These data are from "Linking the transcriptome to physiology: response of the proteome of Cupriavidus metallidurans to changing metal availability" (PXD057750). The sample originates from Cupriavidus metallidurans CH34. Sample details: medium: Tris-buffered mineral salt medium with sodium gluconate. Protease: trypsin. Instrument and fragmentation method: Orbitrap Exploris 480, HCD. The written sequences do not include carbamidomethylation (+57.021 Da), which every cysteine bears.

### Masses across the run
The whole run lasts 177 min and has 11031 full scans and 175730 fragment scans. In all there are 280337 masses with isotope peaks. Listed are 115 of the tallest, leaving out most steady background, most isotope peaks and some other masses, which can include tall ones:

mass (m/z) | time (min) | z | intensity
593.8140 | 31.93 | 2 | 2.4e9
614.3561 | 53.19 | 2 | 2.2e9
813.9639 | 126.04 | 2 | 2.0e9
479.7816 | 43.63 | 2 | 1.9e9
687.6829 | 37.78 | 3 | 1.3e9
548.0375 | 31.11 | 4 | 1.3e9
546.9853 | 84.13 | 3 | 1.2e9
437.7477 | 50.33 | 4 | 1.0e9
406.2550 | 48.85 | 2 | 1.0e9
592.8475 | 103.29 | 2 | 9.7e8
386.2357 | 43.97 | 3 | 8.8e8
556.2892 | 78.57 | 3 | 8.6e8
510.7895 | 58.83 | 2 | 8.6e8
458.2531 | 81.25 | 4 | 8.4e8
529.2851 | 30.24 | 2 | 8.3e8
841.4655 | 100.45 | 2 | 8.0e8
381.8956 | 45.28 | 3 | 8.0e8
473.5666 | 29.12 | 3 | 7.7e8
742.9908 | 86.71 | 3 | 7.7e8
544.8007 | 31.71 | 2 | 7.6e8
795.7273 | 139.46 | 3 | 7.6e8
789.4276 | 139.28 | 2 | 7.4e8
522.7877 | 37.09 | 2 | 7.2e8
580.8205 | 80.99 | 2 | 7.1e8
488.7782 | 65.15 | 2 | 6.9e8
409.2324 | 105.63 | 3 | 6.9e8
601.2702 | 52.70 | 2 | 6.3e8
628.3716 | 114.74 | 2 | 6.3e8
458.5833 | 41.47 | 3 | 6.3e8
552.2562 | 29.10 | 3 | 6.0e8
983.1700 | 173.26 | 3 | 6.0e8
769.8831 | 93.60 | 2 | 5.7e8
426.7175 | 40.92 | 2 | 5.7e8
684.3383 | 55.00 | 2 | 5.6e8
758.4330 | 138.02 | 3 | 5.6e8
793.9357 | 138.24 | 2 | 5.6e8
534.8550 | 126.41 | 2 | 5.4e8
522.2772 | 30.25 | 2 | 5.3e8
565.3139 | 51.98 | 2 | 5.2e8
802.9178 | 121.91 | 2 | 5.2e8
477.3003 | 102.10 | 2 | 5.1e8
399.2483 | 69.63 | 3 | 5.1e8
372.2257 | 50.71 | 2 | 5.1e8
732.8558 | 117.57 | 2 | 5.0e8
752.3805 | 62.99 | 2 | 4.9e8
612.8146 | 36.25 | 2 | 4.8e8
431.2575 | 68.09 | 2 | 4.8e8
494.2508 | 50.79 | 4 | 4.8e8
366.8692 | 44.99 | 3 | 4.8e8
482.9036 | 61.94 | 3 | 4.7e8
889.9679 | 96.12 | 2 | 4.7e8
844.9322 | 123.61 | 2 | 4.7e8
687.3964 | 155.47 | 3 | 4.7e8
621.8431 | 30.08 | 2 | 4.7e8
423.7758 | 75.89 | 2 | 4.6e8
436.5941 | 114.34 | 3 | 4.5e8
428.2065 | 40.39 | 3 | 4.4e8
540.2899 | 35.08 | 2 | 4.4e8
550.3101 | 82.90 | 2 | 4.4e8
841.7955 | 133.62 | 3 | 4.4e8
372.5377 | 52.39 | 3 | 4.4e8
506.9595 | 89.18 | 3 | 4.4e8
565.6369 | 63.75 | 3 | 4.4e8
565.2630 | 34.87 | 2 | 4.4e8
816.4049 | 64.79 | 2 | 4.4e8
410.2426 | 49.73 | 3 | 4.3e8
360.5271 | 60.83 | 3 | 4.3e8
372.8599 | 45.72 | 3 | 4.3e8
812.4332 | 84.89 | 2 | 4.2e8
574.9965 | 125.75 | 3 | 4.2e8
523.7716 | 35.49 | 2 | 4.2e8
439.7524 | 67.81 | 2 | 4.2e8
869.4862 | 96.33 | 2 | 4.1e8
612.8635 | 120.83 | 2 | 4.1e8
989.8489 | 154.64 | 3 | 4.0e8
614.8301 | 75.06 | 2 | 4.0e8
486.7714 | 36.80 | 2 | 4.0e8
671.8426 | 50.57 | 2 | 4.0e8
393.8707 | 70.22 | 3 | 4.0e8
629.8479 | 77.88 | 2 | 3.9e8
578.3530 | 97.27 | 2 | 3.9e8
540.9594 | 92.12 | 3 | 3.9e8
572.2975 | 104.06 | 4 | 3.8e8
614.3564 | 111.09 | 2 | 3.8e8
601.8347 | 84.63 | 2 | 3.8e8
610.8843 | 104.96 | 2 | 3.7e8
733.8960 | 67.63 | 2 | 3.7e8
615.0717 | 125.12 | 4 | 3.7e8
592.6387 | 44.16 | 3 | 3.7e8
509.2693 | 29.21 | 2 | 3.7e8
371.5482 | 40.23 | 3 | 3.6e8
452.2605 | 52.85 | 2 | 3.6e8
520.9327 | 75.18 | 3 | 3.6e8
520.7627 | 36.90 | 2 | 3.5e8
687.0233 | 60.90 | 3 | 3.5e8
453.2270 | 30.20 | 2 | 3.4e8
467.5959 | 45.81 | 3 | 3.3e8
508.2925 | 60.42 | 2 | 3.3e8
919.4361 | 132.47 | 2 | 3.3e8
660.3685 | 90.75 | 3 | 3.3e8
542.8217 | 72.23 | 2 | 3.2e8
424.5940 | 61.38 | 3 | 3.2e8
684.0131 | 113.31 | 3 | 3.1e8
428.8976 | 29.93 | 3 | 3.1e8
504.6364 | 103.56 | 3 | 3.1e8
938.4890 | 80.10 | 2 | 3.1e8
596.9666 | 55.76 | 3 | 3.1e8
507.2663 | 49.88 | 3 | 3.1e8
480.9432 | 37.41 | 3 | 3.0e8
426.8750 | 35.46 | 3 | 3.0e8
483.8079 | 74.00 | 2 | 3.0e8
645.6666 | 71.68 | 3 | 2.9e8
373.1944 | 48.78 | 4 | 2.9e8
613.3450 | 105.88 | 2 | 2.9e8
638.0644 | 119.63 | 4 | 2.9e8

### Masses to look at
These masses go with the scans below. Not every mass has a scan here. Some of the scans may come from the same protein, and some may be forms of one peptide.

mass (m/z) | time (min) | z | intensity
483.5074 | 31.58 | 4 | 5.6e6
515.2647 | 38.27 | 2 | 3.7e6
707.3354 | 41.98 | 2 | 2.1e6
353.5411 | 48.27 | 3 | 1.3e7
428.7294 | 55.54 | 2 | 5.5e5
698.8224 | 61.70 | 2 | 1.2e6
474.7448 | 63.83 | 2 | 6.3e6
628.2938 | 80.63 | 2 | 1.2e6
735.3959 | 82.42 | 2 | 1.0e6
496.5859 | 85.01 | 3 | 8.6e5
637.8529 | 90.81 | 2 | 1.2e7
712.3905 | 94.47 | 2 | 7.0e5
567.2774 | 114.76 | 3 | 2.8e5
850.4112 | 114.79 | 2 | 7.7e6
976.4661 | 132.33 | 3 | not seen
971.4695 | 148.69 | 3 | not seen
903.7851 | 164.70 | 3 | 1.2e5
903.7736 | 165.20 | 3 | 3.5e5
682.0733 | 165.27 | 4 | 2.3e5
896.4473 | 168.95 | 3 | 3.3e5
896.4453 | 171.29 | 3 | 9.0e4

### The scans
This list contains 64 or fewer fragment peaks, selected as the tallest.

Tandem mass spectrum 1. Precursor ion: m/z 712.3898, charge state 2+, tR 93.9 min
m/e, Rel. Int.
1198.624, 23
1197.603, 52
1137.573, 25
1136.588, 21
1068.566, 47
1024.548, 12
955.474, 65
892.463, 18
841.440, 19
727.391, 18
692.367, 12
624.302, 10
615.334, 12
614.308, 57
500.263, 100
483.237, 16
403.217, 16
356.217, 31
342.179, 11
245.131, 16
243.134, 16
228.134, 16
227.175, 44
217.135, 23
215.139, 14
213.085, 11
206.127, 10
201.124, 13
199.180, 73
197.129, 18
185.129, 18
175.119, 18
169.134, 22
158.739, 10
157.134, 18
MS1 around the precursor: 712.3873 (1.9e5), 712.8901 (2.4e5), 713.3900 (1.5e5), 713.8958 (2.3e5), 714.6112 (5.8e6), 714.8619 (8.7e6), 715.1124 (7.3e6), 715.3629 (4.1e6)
Sequence: LLELNNINPPMR
Chance of being right: 0.99
From: Glutamate synthase [NADPH] large chain (gltB, Q1LI91)
Peak annotations: {"y1": 175.119, "y3": 403.217, "y4": 500.263, "y5": 614.308, "y6": 727.391, "y7": 841.440, "y8": 955.474, "y9": 1068.566, "y10": 1197.603, "b2": 227.175, "b3": 356.217, "y4-17": 483.237, "a2": 199.180, "int LE-28": 215.139, "int LN": 228.134, "int LE": 243.134, "int LNN": 342.179}

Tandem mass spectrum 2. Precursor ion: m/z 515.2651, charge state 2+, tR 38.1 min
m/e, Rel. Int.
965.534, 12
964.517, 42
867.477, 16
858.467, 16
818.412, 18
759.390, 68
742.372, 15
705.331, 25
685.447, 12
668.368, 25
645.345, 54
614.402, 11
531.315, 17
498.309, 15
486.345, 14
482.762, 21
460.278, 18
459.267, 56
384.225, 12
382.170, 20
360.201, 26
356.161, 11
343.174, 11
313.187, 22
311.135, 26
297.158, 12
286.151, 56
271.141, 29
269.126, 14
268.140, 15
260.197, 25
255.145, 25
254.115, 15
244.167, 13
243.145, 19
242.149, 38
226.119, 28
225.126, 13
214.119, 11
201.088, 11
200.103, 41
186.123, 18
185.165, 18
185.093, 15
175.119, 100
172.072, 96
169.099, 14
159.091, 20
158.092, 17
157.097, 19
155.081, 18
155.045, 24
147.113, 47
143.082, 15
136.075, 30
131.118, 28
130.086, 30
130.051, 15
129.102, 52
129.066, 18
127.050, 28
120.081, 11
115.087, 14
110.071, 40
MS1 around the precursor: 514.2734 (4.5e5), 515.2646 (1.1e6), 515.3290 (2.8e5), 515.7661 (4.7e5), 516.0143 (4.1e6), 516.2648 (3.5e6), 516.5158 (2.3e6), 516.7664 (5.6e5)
Sequence: GNVNWVNAR
Chance of being right: 0.99
From: Glutamate synthase [NADPH] large chain (gltB, Q1LI91)
Peak annotations: {"y1": 175.119, "y3": 360.201, "y4": 459.267, "y5": 645.345, "y6": 759.390, "y7": 858.467, "b2": 172.072, "b3": 271.141, "y1-17": 158.092, "y3-17": 343.174, "y6-17": 742.372, "b2-17": 155.045, "b3-17": 254.115, "a3": 243.145, "W immonium": 159.091}

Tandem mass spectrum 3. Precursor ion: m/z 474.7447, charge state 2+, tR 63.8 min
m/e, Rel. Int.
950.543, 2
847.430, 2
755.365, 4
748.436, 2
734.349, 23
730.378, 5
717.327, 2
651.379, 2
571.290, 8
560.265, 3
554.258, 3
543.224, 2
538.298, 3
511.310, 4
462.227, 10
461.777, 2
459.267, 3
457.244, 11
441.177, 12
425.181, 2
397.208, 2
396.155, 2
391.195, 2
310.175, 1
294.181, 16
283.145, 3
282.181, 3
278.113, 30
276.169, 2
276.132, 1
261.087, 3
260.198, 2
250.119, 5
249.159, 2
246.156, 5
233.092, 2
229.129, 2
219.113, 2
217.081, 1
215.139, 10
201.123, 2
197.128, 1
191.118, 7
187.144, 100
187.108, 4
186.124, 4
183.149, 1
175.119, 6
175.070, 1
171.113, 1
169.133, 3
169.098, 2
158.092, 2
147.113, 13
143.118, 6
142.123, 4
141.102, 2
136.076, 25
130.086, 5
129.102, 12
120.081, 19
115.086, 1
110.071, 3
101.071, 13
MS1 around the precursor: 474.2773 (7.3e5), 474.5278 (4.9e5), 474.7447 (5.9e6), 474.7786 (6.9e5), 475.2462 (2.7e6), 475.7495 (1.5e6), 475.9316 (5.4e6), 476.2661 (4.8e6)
Sequence: TLYNYFK
Chance of being right: 0.99
From: Glutamate synthase [NADPH] large chain (gltB, Q1LI91)
Peak annotations: {"y1": 147.113, "y2": 294.181, "y3": 457.244, "y4": 571.290, "y5": 734.349, "y6": 847.430, "b2": 215.139, "y1-18": 129.102, "y1-17": 130.086, "y2-18": 276.169, "y4-17": 554.258, "y5-17": 717.327, "b2-18": 197.128, "a2": 187.144, "int YN-28": 250.119, "int YN": 278.113, "int LYN": 391.195, "int NYF": 425.181, "int YNY": 441.177, "F immonium": 120.081, "Y immonium": 136.076}

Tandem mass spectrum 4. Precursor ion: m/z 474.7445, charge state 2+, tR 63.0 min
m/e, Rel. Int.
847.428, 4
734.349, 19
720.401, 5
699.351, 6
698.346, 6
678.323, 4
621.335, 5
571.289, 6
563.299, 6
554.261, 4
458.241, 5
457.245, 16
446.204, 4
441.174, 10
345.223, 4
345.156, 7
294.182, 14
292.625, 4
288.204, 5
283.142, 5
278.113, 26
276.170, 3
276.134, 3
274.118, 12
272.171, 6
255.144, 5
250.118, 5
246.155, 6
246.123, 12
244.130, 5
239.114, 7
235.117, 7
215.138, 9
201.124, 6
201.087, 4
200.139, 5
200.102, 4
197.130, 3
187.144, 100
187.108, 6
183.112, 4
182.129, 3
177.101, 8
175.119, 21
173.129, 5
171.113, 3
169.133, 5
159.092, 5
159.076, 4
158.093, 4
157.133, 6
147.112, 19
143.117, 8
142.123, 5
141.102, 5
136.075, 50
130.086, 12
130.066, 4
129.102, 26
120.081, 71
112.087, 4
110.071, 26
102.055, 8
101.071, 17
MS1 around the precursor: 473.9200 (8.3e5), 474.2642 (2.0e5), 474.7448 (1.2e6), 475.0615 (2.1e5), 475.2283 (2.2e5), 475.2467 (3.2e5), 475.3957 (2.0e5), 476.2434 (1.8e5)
Same precursor as scan 3. Shared peaks include that scan's b2, y1, y2, y3, y4, y5 and y6.
Sequence: TLYNYFK
Chance of being right: 0.99
From: Glutamate synthase [NADPH] large chain (gltB, Q1LI91)
Peak annotations: {"y1": 147.112, "y2": 294.182, "y3": 457.245, "y4": 571.289, "y5": 734.349, "y6": 847.428, "b2": 215.138, "y1-18": 129.102, "y1-17": 130.086, "y2-18": 276.170, "y4-17": 554.261, "b2-18": 197.130, "a2": 187.144, "int YN-28": 250.118, "int YN": 278.113, "int YNY": 441.174, "F immonium": 120.081, "Y immonium": 136.075}

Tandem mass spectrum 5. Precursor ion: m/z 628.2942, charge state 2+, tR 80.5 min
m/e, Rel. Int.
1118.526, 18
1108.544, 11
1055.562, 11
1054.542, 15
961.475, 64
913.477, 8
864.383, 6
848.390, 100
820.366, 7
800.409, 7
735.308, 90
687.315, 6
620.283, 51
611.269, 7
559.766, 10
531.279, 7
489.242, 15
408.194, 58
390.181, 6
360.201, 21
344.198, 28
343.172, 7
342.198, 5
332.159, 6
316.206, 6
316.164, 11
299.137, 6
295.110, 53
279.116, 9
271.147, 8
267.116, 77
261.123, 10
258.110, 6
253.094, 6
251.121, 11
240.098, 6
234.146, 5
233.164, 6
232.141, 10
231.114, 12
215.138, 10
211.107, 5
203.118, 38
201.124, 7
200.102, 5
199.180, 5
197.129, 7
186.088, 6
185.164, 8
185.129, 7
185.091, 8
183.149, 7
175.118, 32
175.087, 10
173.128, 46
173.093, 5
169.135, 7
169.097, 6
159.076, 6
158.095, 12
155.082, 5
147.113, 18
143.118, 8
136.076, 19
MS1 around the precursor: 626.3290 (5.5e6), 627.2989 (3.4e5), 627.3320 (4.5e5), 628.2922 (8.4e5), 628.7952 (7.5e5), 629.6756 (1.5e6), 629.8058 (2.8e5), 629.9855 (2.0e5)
Sequence: M[Oxidation]FLIDMEQGR
Chance of being right: 0.99
From: Glutamate synthase [NADPH] large chain (gltB, Q1LI91)
Peak annotations: {"y1": 175.118, "y2": 232.141, "y3": 360.201, "y4": 489.242, "y5": 620.283, "y6": 735.308, "y7": 848.390, "y8": 961.475, "y9": 1108.544, "b2": 295.110, "b3": 408.194, "y1-17": 158.095, "y3-17": 343.172, "b2-64": 231.114, "b3-64": 344.198, "b3-18": 390.181, "a2": 267.116, "int QG": 186.088, "int EQ-18": 240.098, "int EQ": 258.110}

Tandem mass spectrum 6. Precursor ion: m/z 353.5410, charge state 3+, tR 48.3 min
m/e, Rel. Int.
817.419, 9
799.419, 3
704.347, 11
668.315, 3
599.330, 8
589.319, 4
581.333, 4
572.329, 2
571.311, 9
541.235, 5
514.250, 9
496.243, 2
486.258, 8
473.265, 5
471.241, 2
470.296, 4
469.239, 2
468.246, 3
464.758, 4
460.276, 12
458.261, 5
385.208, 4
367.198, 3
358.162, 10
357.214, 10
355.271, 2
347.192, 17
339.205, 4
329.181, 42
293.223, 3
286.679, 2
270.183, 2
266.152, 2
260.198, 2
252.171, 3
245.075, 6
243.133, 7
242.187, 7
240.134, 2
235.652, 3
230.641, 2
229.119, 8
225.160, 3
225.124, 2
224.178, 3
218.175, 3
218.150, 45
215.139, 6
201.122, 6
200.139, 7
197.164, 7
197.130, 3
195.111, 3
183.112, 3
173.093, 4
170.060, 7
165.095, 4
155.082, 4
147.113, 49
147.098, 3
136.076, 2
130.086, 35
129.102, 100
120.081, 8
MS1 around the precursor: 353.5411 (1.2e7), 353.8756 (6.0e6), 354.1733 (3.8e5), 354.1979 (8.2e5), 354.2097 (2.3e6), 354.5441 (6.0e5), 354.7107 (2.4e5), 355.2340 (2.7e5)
Sequence: IKLDELEAK
Chance of being right: 0.99
From: Glutamate synthase [NADPH] large chain (gltB, Q1LI91)
Peak annotations: {"y1": 147.113, "y2": 218.150, "y3": 347.192, "y4": 460.276, "y4^2": 230.641, "y5": 589.319, "y6": 704.347, "y8^2": 473.265, "b2": 242.187, "b3": 355.271, "b4": 470.296, "b4^2": 235.652, "y1-18": 129.102, "y1-17": 130.086, "y2-18": 200.139, "y2-17": 201.122, "y3-18": 329.181, "y3-18^2": 165.095, "y5-18": 571.311, "y7-18": 799.419, "y8-17^2": 464.758, "b2-18": 224.178, "b2-17": 225.160, "b5-18": 581.333, "int EL-28": 215.139, "int EL-18": 225.124, "int LD": 229.119, "int EL": 243.133, "int DE": 245.075, "int KLD": 357.214, "int LDE": 358.162, "int KLDE": 486.258}

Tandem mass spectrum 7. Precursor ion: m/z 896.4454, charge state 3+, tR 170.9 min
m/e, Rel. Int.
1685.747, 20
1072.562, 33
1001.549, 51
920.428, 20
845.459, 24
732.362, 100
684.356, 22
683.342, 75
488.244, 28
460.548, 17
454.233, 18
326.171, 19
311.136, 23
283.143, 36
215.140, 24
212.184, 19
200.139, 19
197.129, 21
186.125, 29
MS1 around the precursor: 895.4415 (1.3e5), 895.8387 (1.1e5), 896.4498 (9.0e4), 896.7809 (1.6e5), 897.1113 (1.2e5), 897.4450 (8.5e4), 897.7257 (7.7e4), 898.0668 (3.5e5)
Sequence: FYVTEDDFVVLASEAGVLPFPESR
Chance of being right: 0.90
From: Glutamate synthase [NADPH] large chain (gltB, Q1LI91)
Peak annotations: {"y4": 488.244, "y6": 732.362, "y7": 845.459, "y9": 1001.549, "y10": 1072.562, "b2": 311.136, "a2": 283.143}

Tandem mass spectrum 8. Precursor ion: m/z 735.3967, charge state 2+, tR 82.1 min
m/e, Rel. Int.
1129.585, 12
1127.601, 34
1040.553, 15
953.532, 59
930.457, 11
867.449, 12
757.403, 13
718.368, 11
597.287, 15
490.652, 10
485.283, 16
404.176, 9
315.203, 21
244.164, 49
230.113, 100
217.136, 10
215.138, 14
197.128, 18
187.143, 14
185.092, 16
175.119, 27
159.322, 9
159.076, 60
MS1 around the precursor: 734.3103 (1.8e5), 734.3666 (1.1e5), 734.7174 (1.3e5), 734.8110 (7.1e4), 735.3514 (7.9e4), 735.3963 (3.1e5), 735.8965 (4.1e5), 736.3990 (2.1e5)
Sequence: TGAISSPVLGDDLPK
Chance of being right: 0.99
From: Glutamate synthase [NADPH] large chain (gltB, Q1LI91)
Peak annotations: {"y2": 244.164, "y7": 757.403, "y9": 953.532, "y10": 1040.553, "y11": 1127.601, "b2": 159.076, "b3": 230.113, "int SP": 185.092, "int PV": 197.128, "int PVLGDD": 597.287}

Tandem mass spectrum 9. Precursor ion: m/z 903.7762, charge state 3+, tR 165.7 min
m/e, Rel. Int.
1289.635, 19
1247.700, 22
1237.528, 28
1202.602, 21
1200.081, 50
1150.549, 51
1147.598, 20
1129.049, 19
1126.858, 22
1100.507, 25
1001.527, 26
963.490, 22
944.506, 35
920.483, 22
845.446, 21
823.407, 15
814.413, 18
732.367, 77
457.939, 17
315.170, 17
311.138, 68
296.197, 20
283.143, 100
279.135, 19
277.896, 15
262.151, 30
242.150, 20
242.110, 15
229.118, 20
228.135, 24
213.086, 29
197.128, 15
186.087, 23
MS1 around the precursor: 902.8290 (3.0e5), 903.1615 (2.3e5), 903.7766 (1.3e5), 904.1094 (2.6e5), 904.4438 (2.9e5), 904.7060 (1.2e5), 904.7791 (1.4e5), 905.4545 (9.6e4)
Sequence: FYVTEDDFVVLASEAGVLPFPESR plus a sodium ion in place of a proton (+21.982 Da), site not determined
Chance of being right: 0.40
From: Glutamate synthase [NADPH] large chain (gltB, Q1LI91), if the peptide is right
Peak annotations: {"y2": 262.151, "y6": 732.367, "y7": 845.446, "y8": 944.506, "y9": 1001.527, "y17^2": 920.483, "y21^2": 1150.549, "y22^2": 1200.081, "b2": 311.138, "a2": 283.143, "int AGV": 228.135}

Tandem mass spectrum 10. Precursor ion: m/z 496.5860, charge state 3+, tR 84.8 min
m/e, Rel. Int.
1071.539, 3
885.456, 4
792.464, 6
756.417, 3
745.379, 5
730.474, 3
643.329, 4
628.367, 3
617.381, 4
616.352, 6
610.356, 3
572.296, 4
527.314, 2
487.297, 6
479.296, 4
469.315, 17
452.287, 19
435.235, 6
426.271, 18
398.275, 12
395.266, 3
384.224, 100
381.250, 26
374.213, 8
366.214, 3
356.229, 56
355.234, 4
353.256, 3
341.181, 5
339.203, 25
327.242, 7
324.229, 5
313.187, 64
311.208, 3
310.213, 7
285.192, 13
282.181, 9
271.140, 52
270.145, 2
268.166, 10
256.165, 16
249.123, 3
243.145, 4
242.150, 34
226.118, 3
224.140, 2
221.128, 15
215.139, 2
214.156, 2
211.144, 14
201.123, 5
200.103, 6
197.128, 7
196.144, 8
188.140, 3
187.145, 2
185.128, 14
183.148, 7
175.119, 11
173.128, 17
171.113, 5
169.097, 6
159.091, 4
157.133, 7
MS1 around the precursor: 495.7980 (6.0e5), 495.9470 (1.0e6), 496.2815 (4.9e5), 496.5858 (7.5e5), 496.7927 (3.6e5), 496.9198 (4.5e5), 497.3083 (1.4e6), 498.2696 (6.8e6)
Sequence: TFPAWELAHPYR
Chance of being right: 0.90
From: Glutamate synthase [NADPH] large chain (gltB, Q1LI91)
Peak annotations: {"y1": 175.119, "y3": 435.235, "y4": 572.296, "y5": 643.329, "y6": 756.417, "y7": 885.456, "y8": 1071.539, "b2": 249.123, "a2": 221.128, "W immonium": 159.091}

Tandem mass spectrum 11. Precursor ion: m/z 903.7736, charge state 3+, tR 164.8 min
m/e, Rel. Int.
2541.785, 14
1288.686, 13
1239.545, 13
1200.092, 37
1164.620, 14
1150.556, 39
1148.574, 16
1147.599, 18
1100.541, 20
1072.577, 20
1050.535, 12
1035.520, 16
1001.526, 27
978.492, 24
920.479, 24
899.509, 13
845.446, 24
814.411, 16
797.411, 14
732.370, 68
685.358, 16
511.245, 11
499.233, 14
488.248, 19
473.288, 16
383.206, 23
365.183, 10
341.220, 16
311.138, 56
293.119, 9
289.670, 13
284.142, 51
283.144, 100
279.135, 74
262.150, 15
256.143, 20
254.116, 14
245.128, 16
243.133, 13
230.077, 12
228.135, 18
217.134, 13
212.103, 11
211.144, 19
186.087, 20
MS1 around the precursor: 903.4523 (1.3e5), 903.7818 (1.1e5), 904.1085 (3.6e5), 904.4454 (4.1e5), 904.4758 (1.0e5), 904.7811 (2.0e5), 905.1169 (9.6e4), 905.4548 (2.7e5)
Against scan 7, this peptide measures about 21.98 Da heavier. Shared peaks include that scan's b2, y4, y6, y7, y9 and y10.
Sequence: FYVTEDDFVVLASEAGVLPFPESR + a sodium ion in place of a proton (+21.982 Da) (site open)
Chance of being right: 0.90
From: Glutamate synthase [NADPH] large chain (gltB, Q1LI91)
Peak annotations: {"y2": 262.150, "y4": 488.248, "y6": 732.370, "y7": 845.446, "y9": 1001.526, "y10": 1072.577, "y15^2": 797.411, "y17^2": 920.479, "y19^2": 1035.520, "y21^2": 1150.556, "y22^2": 1200.092, "b2": 311.138, "b4": 511.245, "y2-17": 245.128, "a2": 283.144, "int LP": 211.144, "int AGV": 228.135, "int AGVL": 341.220}

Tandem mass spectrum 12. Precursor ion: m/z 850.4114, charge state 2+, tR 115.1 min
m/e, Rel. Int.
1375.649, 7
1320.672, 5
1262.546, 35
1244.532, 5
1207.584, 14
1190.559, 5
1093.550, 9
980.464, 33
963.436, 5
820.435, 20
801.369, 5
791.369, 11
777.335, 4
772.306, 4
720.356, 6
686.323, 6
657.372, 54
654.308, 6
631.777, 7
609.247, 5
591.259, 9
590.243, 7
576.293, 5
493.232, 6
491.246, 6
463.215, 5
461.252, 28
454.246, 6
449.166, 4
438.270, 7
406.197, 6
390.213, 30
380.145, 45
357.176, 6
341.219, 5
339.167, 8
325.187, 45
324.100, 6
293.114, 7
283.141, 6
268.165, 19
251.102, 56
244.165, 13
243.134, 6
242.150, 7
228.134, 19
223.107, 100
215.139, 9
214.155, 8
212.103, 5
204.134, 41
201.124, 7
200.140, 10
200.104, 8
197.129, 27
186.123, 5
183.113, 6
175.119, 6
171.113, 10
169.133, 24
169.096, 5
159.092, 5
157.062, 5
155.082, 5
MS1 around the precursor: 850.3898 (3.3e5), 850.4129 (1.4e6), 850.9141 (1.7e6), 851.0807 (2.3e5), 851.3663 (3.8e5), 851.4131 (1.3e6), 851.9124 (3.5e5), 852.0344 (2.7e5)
Sequence: SYELNICYPVAWGK
Chance of being right: 0.99
From: Glutamate synthase [NADPH] large chain (gltB, Q1LI91)
Peak annotations: {"y2": 204.134, "y3": 390.213, "y4": 461.252, "y6": 657.372, "y7": 820.435, "y8": 980.464, "y9": 1093.550, "y10": 1207.584, "y11": 1320.672, "b2": 251.102, "b3": 380.145, "b4": 493.232, "b6": 720.356, "y2-18": 186.123, "y8-17": 963.436, "y10-17": 1190.559, "b5-17": 590.243, "a2": 223.107, "int PV-28": 169.133, "int VA": 171.113, "int PV": 197.129, "int LN-28": 200.140, "int EL-28": 215.139, "int LN": 228.134, "int EL": 243.134, "int PVA": 268.165, "int YE": 293.114, "int CY": 324.100, "int ELN-18": 339.167, "int LNI": 341.219, "int ELN": 357.176, "int YEL": 406.197, "int PVAW": 454.246, "W immonium": 159.092}

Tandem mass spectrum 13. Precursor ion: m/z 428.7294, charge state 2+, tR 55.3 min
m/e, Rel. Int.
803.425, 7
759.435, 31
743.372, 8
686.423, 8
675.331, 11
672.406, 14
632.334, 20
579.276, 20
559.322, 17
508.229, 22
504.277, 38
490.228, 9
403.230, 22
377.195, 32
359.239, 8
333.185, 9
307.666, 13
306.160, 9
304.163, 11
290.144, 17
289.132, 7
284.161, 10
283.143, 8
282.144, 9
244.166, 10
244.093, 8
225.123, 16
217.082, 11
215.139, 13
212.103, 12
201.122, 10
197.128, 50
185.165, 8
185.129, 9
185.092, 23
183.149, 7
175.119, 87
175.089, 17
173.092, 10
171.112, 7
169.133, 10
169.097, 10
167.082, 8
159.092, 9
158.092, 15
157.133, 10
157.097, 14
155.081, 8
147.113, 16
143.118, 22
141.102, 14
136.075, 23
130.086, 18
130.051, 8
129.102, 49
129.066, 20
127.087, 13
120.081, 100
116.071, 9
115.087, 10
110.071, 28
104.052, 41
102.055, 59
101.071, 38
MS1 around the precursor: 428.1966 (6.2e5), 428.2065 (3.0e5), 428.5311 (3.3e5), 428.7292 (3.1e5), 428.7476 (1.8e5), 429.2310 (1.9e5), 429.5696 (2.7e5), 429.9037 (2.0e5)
Sequence: [Gln->pyro-Glu]-QIGATLDR
Chance of being right: 0.99
From: Glutamate synthase [NADPH] large chain (gltB, Q1LI91)
Peak annotations: {"y1": 175.119, "y2": 290.144, "y3": 403.230, "y4": 504.277, "y6": 632.334, "b2": 225.123, "b3": 282.144, "y1-17": 158.092, "y6-18^2": 307.666, "a2": 197.128, "Q immonium": 101.071}

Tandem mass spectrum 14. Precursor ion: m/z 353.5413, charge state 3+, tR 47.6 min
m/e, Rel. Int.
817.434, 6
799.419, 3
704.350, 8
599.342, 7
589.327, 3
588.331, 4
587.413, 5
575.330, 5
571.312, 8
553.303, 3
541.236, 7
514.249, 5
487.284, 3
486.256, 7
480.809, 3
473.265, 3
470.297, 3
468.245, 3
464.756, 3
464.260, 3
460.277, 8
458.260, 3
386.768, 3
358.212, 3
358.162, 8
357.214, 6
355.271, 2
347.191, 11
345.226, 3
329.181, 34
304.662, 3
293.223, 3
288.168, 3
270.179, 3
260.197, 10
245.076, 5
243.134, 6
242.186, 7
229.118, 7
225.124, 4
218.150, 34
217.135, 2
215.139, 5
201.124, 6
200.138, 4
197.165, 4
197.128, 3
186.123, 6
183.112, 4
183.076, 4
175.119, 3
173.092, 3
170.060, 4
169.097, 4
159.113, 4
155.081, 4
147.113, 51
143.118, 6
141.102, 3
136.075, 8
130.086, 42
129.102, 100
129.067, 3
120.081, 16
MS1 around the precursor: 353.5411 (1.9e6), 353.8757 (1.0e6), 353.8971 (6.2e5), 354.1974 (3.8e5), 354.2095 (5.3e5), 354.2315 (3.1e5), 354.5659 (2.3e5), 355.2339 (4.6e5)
The same precursor as scan 6. The peaks in common include that scan's b4, y1, y2, y3, y4, y5, y6 and y8^2.
Sequence: IKLDELEAK
Chance of being right: 0.99
From: Glutamate synthase [NADPH] large chain (gltB, Q1LI91)
Peak annotations: {"y1": 147.113, "y2": 218.150, "y3": 347.191, "y4": 460.277, "y5": 589.327, "y6": 704.350, "y7": 817.434, "y8^2": 473.265, "b2": 242.186, "b3": 355.271, "b4": 470.297, "b5": 599.342, "y1-18": 129.102, "y1-17": 130.086, "y2-18": 200.138, "y2-17": 201.124, "y3-18": 329.181, "y5-18": 571.312, "y7-18": 799.419, "y8-18^2": 464.260, "y8-17^2": 464.756, "int EL-28": 215.139, "int EL-18": 225.124, "int LD": 229.118, "int EL": 243.134, "int DE": 245.076, "int KLD": 357.214, "int LDE": 358.162, "int KLDE": 486.256}

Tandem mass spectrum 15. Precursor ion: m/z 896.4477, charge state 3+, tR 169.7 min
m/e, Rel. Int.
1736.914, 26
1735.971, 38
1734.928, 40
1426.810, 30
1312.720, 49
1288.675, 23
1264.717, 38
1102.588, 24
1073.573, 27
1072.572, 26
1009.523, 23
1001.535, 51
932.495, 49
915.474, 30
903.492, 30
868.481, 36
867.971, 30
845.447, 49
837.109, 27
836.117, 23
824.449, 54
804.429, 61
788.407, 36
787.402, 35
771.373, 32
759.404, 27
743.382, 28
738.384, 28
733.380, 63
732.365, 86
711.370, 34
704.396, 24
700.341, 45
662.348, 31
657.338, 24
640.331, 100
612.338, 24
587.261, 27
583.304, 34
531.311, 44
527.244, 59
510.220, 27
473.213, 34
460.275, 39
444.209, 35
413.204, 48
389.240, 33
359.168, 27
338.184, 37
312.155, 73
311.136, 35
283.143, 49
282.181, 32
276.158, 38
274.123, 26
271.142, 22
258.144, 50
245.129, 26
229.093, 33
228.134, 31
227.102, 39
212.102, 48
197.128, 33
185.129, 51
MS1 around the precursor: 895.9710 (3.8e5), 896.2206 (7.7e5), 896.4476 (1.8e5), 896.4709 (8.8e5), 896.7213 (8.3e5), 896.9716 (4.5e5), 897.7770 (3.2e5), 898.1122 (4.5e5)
Same precursor as scan 7. Shared peaks include that scan's b2, y6, y7, y9 and y10.
Sequence: FYVTEDDFVVLASEAGVLPFPESR
Chance of being right: 0.90
From: Glutamate synthase [NADPH] large chain (gltB, Q1LI91)
Peak annotations: {"y6": 732.365, "y7": 845.447, "y9": 1001.535, "y10": 1072.572, "b2": 311.136, "a2": 283.143, "y10 M+1": 1073.573}

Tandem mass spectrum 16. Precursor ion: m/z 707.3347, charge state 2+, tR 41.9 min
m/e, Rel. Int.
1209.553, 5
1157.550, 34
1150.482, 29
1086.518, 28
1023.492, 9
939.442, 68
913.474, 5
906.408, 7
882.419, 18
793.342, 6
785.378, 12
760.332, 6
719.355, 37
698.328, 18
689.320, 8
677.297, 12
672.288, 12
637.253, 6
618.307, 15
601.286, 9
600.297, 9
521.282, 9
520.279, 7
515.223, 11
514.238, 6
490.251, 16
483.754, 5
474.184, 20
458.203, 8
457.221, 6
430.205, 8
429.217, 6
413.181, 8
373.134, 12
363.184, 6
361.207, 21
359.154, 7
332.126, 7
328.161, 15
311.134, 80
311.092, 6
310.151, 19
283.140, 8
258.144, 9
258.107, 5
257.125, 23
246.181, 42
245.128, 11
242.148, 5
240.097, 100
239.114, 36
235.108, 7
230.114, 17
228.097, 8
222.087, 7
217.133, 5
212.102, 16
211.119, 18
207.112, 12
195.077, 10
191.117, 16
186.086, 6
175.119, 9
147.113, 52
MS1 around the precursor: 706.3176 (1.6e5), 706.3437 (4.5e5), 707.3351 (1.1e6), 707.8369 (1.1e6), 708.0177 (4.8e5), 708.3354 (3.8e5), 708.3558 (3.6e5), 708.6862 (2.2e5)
Sequence: QQAFGYTQEDVK
Chance of being right: 0.99
From: Glutamate synthase [NADPH] large chain (gltB, Q1LI91)
Peak annotations: {"y1": 147.113, "y2": 246.181, "y3": 361.207, "y4": 490.251, "y5": 618.307, "y6": 719.355, "y7": 882.419, "y8": 939.442, "y9": 1086.518, "y10": 1157.550, "b2": 257.125, "b3": 328.161, "y5-18": 600.297, "y5-17": 601.286, "b2-18": 239.114, "b2-17": 240.097, "b3-18": 310.151, "b3-17": 311.134, "b4-18": 457.221, "b4-17": 458.203, "b5-18": 514.238, "b5-17": 515.223, "b6-18": 677.297, "b8-18": 906.408, "b10-18": 1150.482, "parent-18^2": 698.328, "int TQ-18": 212.102, "int TQ": 230.114, "int QE": 258.107, "int TQE": 359.154, "int QED": 373.134, "int TQED": 474.184}

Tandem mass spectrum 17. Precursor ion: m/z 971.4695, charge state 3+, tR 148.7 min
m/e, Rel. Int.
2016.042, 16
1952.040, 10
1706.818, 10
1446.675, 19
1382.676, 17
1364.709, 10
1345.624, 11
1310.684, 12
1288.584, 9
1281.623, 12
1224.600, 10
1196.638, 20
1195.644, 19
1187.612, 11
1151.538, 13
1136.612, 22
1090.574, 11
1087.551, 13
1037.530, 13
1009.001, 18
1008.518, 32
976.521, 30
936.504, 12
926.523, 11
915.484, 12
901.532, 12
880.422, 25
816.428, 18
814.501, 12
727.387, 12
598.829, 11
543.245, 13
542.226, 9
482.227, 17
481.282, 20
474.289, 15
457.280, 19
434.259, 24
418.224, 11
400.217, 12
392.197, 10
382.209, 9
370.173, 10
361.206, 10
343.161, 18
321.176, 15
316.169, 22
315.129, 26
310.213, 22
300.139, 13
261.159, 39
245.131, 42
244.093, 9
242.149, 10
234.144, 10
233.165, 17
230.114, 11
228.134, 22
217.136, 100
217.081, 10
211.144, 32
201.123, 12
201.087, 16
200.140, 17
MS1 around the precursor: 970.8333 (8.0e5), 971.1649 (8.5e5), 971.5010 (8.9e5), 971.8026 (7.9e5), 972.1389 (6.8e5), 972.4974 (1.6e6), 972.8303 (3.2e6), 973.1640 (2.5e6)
Sequence: FLMAPMALAGEEATGSM[Oxidation]GNDSPLAVLSSK as its M+1 isotope
Chance of being right: 0.50
Could also be: FLMAPM[Oxidation]ALAGEEATGSMGNDSPLAVLSSK as its M+1 isotope, 0.40
From: Glutamate synthase [NADPH] large chain (gltB, Q1LI91)
Peak annotations, assuming the first: {"y2": 234.144, "y3": 321.176, "y4": 434.259, "y8": 814.501, "y9": 901.532, "y12": 1187.612, "b2": 261.159, "b3": 392.197, "a2": 233.165}

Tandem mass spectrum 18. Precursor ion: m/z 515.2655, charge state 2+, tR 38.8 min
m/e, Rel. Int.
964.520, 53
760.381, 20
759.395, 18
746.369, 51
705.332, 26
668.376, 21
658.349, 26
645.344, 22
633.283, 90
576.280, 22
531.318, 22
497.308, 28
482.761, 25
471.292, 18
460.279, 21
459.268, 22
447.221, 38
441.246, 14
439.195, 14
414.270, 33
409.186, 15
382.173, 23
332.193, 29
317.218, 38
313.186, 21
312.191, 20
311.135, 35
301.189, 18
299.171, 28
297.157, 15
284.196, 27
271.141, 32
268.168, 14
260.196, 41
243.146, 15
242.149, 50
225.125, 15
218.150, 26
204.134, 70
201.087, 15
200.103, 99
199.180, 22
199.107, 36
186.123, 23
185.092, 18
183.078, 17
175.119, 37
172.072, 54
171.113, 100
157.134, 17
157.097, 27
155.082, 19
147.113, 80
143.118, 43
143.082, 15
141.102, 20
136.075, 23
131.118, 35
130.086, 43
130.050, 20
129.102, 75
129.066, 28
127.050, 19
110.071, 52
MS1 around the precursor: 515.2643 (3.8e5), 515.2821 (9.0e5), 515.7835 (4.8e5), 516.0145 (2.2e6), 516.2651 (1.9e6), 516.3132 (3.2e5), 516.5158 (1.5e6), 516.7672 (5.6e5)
Same precursor as scan 2. Recurring here: scan 2's b2, b3, y1, y4, y5 and y6.
Sequence: GNVNWVNAR
Chance of being right: 0.90
From: Glutamate synthase [NADPH] large chain (gltB, Q1LI91)
Peak annotations: {"y1": 175.119, "y4": 459.268, "y5": 645.344, "y6": 759.395, "b2": 172.072, "b3": 271.141, "a3": 243.146}

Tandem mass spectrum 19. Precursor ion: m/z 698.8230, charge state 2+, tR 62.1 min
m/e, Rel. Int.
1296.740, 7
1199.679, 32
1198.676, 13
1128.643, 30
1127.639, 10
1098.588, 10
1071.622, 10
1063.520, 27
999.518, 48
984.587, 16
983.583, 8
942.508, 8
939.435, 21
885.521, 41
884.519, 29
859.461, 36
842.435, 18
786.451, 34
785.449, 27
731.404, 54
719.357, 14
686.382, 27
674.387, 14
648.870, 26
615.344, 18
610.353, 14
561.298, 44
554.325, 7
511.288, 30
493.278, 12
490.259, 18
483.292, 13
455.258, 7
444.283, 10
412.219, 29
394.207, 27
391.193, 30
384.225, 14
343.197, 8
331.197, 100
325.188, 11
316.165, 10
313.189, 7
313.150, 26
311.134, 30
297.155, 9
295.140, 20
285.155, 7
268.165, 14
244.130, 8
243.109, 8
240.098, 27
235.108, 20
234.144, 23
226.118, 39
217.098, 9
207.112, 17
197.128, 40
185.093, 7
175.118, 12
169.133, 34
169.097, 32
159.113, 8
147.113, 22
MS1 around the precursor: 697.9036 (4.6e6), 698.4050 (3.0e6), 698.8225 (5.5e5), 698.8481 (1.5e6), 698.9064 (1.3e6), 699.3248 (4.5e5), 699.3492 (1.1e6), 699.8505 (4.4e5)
Against scan 16, this peptide measures about 17.02 Da lighter. Shared peaks include that scan's y1, y4, y6 and y8. Shifted by that mass: scan 16's b2 to 240.098, b3 to 311.134.
Sequence: [Gln->pyro-Glu]-QQAFGYTQEDVK
Chance of being right: 0.90
From: Glutamate synthase [NADPH] large chain (gltB, Q1LI91)
Peak annotations: {"y1": 147.113, "y4": 490.259, "y6": 719.357, "y8": 939.435, "b2": 240.098, "b3": 311.134, "y3-18": 343.197}
Likely co-fragmented peptide: VPAGSVVVAGNLPSK/2 at m/z 697.90, with b2 197.128, y2 234.144, b3 268.165, b4 325.188, y3 331.197, b5 412.219, y4 444.283, b6 511.288, b7 610.353, y6 615.344, y7 686.382, y8 785.449, y9 884.519, y10 983.583, y12 1127.639, y13 1198.676

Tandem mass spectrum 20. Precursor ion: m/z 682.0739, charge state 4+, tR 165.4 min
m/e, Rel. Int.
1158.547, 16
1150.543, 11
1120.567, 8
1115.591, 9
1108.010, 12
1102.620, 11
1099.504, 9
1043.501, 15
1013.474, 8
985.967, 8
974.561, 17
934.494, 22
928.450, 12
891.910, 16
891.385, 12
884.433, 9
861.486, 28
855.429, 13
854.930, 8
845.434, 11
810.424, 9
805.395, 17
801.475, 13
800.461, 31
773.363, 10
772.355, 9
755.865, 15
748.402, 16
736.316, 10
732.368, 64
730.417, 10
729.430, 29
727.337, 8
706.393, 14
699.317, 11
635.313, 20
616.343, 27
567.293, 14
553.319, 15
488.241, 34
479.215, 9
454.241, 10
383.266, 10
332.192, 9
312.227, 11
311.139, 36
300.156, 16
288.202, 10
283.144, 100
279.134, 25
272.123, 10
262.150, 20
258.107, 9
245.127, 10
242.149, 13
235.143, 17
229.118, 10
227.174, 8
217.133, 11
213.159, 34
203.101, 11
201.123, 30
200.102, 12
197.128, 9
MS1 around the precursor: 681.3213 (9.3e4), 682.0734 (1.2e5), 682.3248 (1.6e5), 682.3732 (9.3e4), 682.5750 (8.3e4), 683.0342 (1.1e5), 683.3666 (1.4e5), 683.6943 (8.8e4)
Compared with scan 7, this peptide measures about 37.95 Da heavier. The peaks in common include scan 7's b2, y4 and y6.
Sequence: FYVTEDDFVVLASEAGVLPFPESR with a calcium ion in place of two protons (+37.947 Da); the site is not settled
Chance of being right: 0.90
From: Glutamate synthase [NADPH] large chain (gltB, Q1LI91)
Peak annotations: {"y2": 262.150, "y4": 488.241, "y5": 635.313, "y6": 732.368, "y13^2": 699.317, "y14^2": 755.865, "y15^2": 805.395, "y16^2": 854.930, "y17^2": 928.450, "y18^2": 985.967, "y19^2": 1043.501, "y20^2": 1108.010, "y21^2": 1158.547, "b2": 311.139, "y2-17": 245.127, "y20-17^2": 1099.504, "a2": 283.144, "int VVL": 312.227, "int VVLA": 383.266, "y16^2 M+1": 855.429}

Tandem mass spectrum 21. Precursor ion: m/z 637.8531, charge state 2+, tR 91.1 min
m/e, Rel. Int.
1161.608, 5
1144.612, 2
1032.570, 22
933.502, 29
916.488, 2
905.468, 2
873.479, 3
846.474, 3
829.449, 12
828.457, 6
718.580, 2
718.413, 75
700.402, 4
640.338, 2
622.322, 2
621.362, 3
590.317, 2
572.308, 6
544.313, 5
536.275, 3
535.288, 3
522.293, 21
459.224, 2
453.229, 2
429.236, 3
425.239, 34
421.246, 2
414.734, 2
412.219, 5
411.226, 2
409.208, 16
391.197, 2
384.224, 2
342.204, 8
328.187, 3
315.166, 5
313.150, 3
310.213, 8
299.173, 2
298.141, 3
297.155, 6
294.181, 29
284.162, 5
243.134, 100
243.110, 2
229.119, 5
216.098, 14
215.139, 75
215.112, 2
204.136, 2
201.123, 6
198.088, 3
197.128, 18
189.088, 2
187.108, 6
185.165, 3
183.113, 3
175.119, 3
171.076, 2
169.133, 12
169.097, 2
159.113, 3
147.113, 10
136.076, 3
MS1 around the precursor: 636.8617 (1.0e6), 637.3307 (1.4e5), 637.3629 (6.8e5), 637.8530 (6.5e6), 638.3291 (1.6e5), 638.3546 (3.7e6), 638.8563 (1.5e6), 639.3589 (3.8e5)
Sequence: LEVSQPVLDFK
Chance of being right: 0.99
From: Glutamate synthase [NADPH] large chain (gltB, Q1LI91)
Peak annotations: {"y1": 147.113, "y2": 294.181, "y3": 409.208, "y4": 522.293, "y5": 621.362, "y6": 718.413, "y7": 846.474, "y8": 933.502, "y9": 1032.570, "y10": 1161.608, "b2": 243.134, "b3": 342.204, "b4": 429.236, "y3-18": 391.197, "y6-18": 700.402, "y7-18": 828.457, "y7-17": 829.449, "y7-18^2": 414.734, "y10-18^2": 572.308, "b4-18": 411.226, "a2": 215.139, "int VS-28": 159.113, "int VS-18": 169.097, "int PV-28": 169.133, "int VS": 187.108, "int PV": 197.128, "int SQ-18": 198.088, "int EV-28": 201.123, "int SQ": 216.098, "int EV": 229.119, "int VSQ-18": 297.155, "int PVL": 310.213, "int SQP": 313.150, "int VSQ": 315.166, "int VLD": 328.187, "int VSQP": 412.219, "int PVLD": 425.239}

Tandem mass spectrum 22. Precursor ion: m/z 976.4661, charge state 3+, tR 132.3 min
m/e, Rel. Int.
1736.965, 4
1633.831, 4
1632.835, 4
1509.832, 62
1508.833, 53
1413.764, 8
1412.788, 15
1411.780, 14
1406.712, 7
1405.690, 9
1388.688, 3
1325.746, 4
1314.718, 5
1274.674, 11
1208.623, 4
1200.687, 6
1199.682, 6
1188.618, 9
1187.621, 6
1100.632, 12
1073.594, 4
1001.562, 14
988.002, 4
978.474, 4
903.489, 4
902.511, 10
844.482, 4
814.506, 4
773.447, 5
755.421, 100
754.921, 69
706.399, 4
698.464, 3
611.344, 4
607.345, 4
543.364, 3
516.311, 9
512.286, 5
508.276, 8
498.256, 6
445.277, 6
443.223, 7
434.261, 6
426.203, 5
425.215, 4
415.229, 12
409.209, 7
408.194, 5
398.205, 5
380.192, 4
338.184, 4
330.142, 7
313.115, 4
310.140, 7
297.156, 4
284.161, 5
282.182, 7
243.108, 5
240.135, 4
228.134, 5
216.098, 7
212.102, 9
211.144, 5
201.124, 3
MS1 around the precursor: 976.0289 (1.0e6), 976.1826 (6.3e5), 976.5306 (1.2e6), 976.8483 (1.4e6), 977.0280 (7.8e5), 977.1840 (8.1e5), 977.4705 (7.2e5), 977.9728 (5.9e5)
Sequence: FLM[Oxidation]APM[Oxidation]ALAGEEATGSMGNDSPLAVLSSK
Chance of being right: 0.60
From: Glutamate synthase [NADPH] large chain (gltB, Q1LI91), if the peptide is right
Peak annotations: {"y4": 434.261, "y8": 814.506, "y12": 1187.621, "y14": 1405.690, "b3": 408.194, "b9": 978.474, "b4-64": 415.229, "b5-64": 512.286}

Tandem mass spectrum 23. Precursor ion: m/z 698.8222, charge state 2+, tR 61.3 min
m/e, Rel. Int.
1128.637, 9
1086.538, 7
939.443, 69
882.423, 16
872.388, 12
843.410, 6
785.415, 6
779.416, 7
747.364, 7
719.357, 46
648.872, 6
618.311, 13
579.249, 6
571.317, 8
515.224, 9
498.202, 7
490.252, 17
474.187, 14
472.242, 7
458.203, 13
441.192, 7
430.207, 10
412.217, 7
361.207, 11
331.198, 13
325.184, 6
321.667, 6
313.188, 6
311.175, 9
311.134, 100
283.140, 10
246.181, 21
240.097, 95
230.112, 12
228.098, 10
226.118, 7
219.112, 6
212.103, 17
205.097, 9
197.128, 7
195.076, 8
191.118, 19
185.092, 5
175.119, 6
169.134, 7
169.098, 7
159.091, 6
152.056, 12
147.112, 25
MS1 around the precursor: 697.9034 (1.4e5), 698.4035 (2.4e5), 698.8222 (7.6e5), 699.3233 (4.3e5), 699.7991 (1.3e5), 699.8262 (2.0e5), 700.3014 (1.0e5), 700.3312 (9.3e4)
Same precursor as scan 19. Recurring here: scan 19's b2, b3, y1, y4, y6 and y8.
Sequence: [Gln->pyro-Glu]-QQAFGYTQEDVK
Chance of being right: 0.99
From: Glutamate synthase [NADPH] large chain (gltB, Q1LI91)
Peak annotations: {"y1": 147.112, "y2": 246.181, "y3": 361.207, "y4": 490.252, "y5": 618.311, "y6": 719.357, "y7": 882.423, "y8": 939.443, "b2": 240.097, "b3": 311.134, "b4": 458.203, "b5": 515.224, "y4-18": 472.242, "b5-17": 498.202, "a2": 212.103, "a3": 283.140, "a4": 430.207, "int AF-28": 191.118, "int FG": 205.097, "int AF": 219.112, "int TQ": 230.112}

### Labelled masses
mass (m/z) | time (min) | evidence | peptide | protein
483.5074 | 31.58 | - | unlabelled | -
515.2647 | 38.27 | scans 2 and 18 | GNVNWVNAR | gltB
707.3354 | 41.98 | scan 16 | QQAFGYTQEDVK | gltB
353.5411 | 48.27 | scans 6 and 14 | IKLDELEAK | gltB
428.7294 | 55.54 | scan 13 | [Gln->pyro-Glu]-QIGATLDR | gltB
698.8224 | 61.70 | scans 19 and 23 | [Gln->pyro-Glu]-QQAFGYTQEDVK | gltB
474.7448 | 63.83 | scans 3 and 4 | TLYNYFK | gltB
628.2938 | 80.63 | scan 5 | M[Oxidation]FLIDMEQGR | gltB
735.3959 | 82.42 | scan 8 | TGAISSPVLGDDLPK | gltB
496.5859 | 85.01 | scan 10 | TFPAWELAHPYR | gltB
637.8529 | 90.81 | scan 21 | LEVSQPVLDFK | gltB
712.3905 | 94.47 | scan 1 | LLELNNINPPMR | gltB
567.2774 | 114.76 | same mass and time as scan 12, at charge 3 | SYELNICYPVAWGK | gltB
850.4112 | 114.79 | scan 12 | SYELNICYPVAWGK | gltB
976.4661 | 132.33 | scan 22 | FLM[Oxidation]APM[Oxidation]ALAGEEATGSMGNDSPLAVLSSK (uncertain) | gltB, if the peptide is right
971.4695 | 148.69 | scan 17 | FLMAPMALAGEEATGSM[Oxidation]GNDSPLAVLSSK as its M+1 isotope (site uncertain) | gltB
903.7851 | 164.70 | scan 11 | FYVTEDDFVVLASEAGVLPFPESR plus a sodium ion in place of a proton (+21.982 Da), site not determined | gltB
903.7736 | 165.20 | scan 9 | FYVTEDDFVVLASEAGVLPFPESR plus a sodium ion in place of a proton (+21.982 Da), site not determined (only a guess) | gltB, if the peptide is right
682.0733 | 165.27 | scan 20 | FYVTEDDFVVLASEAGVLPFPESR with a calcium ion in place of two protons (+37.947 Da); the site is not settled | gltB
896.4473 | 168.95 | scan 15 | FYVTEDDFVVLASEAGVLPFPESR | gltB
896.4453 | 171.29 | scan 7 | FYVTEDDFVVLASEAGVLPFPESR | gltB

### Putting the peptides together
- Scans 1, 2, 3, 4, 5, 6, 7, 8, 10, 11, 12, 13, 14, 15, 16, 17, 18, 19, 20, 21 and 23: 13 peptides of Glutamate synthase [NADPH] large chain (gltB, Q1LI91). These scans cover residues 292-303, 316-339, 417-424, 432-455, 467-476, 502-510, 528-568, 571-577, 609-631 and 649-662 of its 1631 residues. Scans 9 and 22 may belong here too.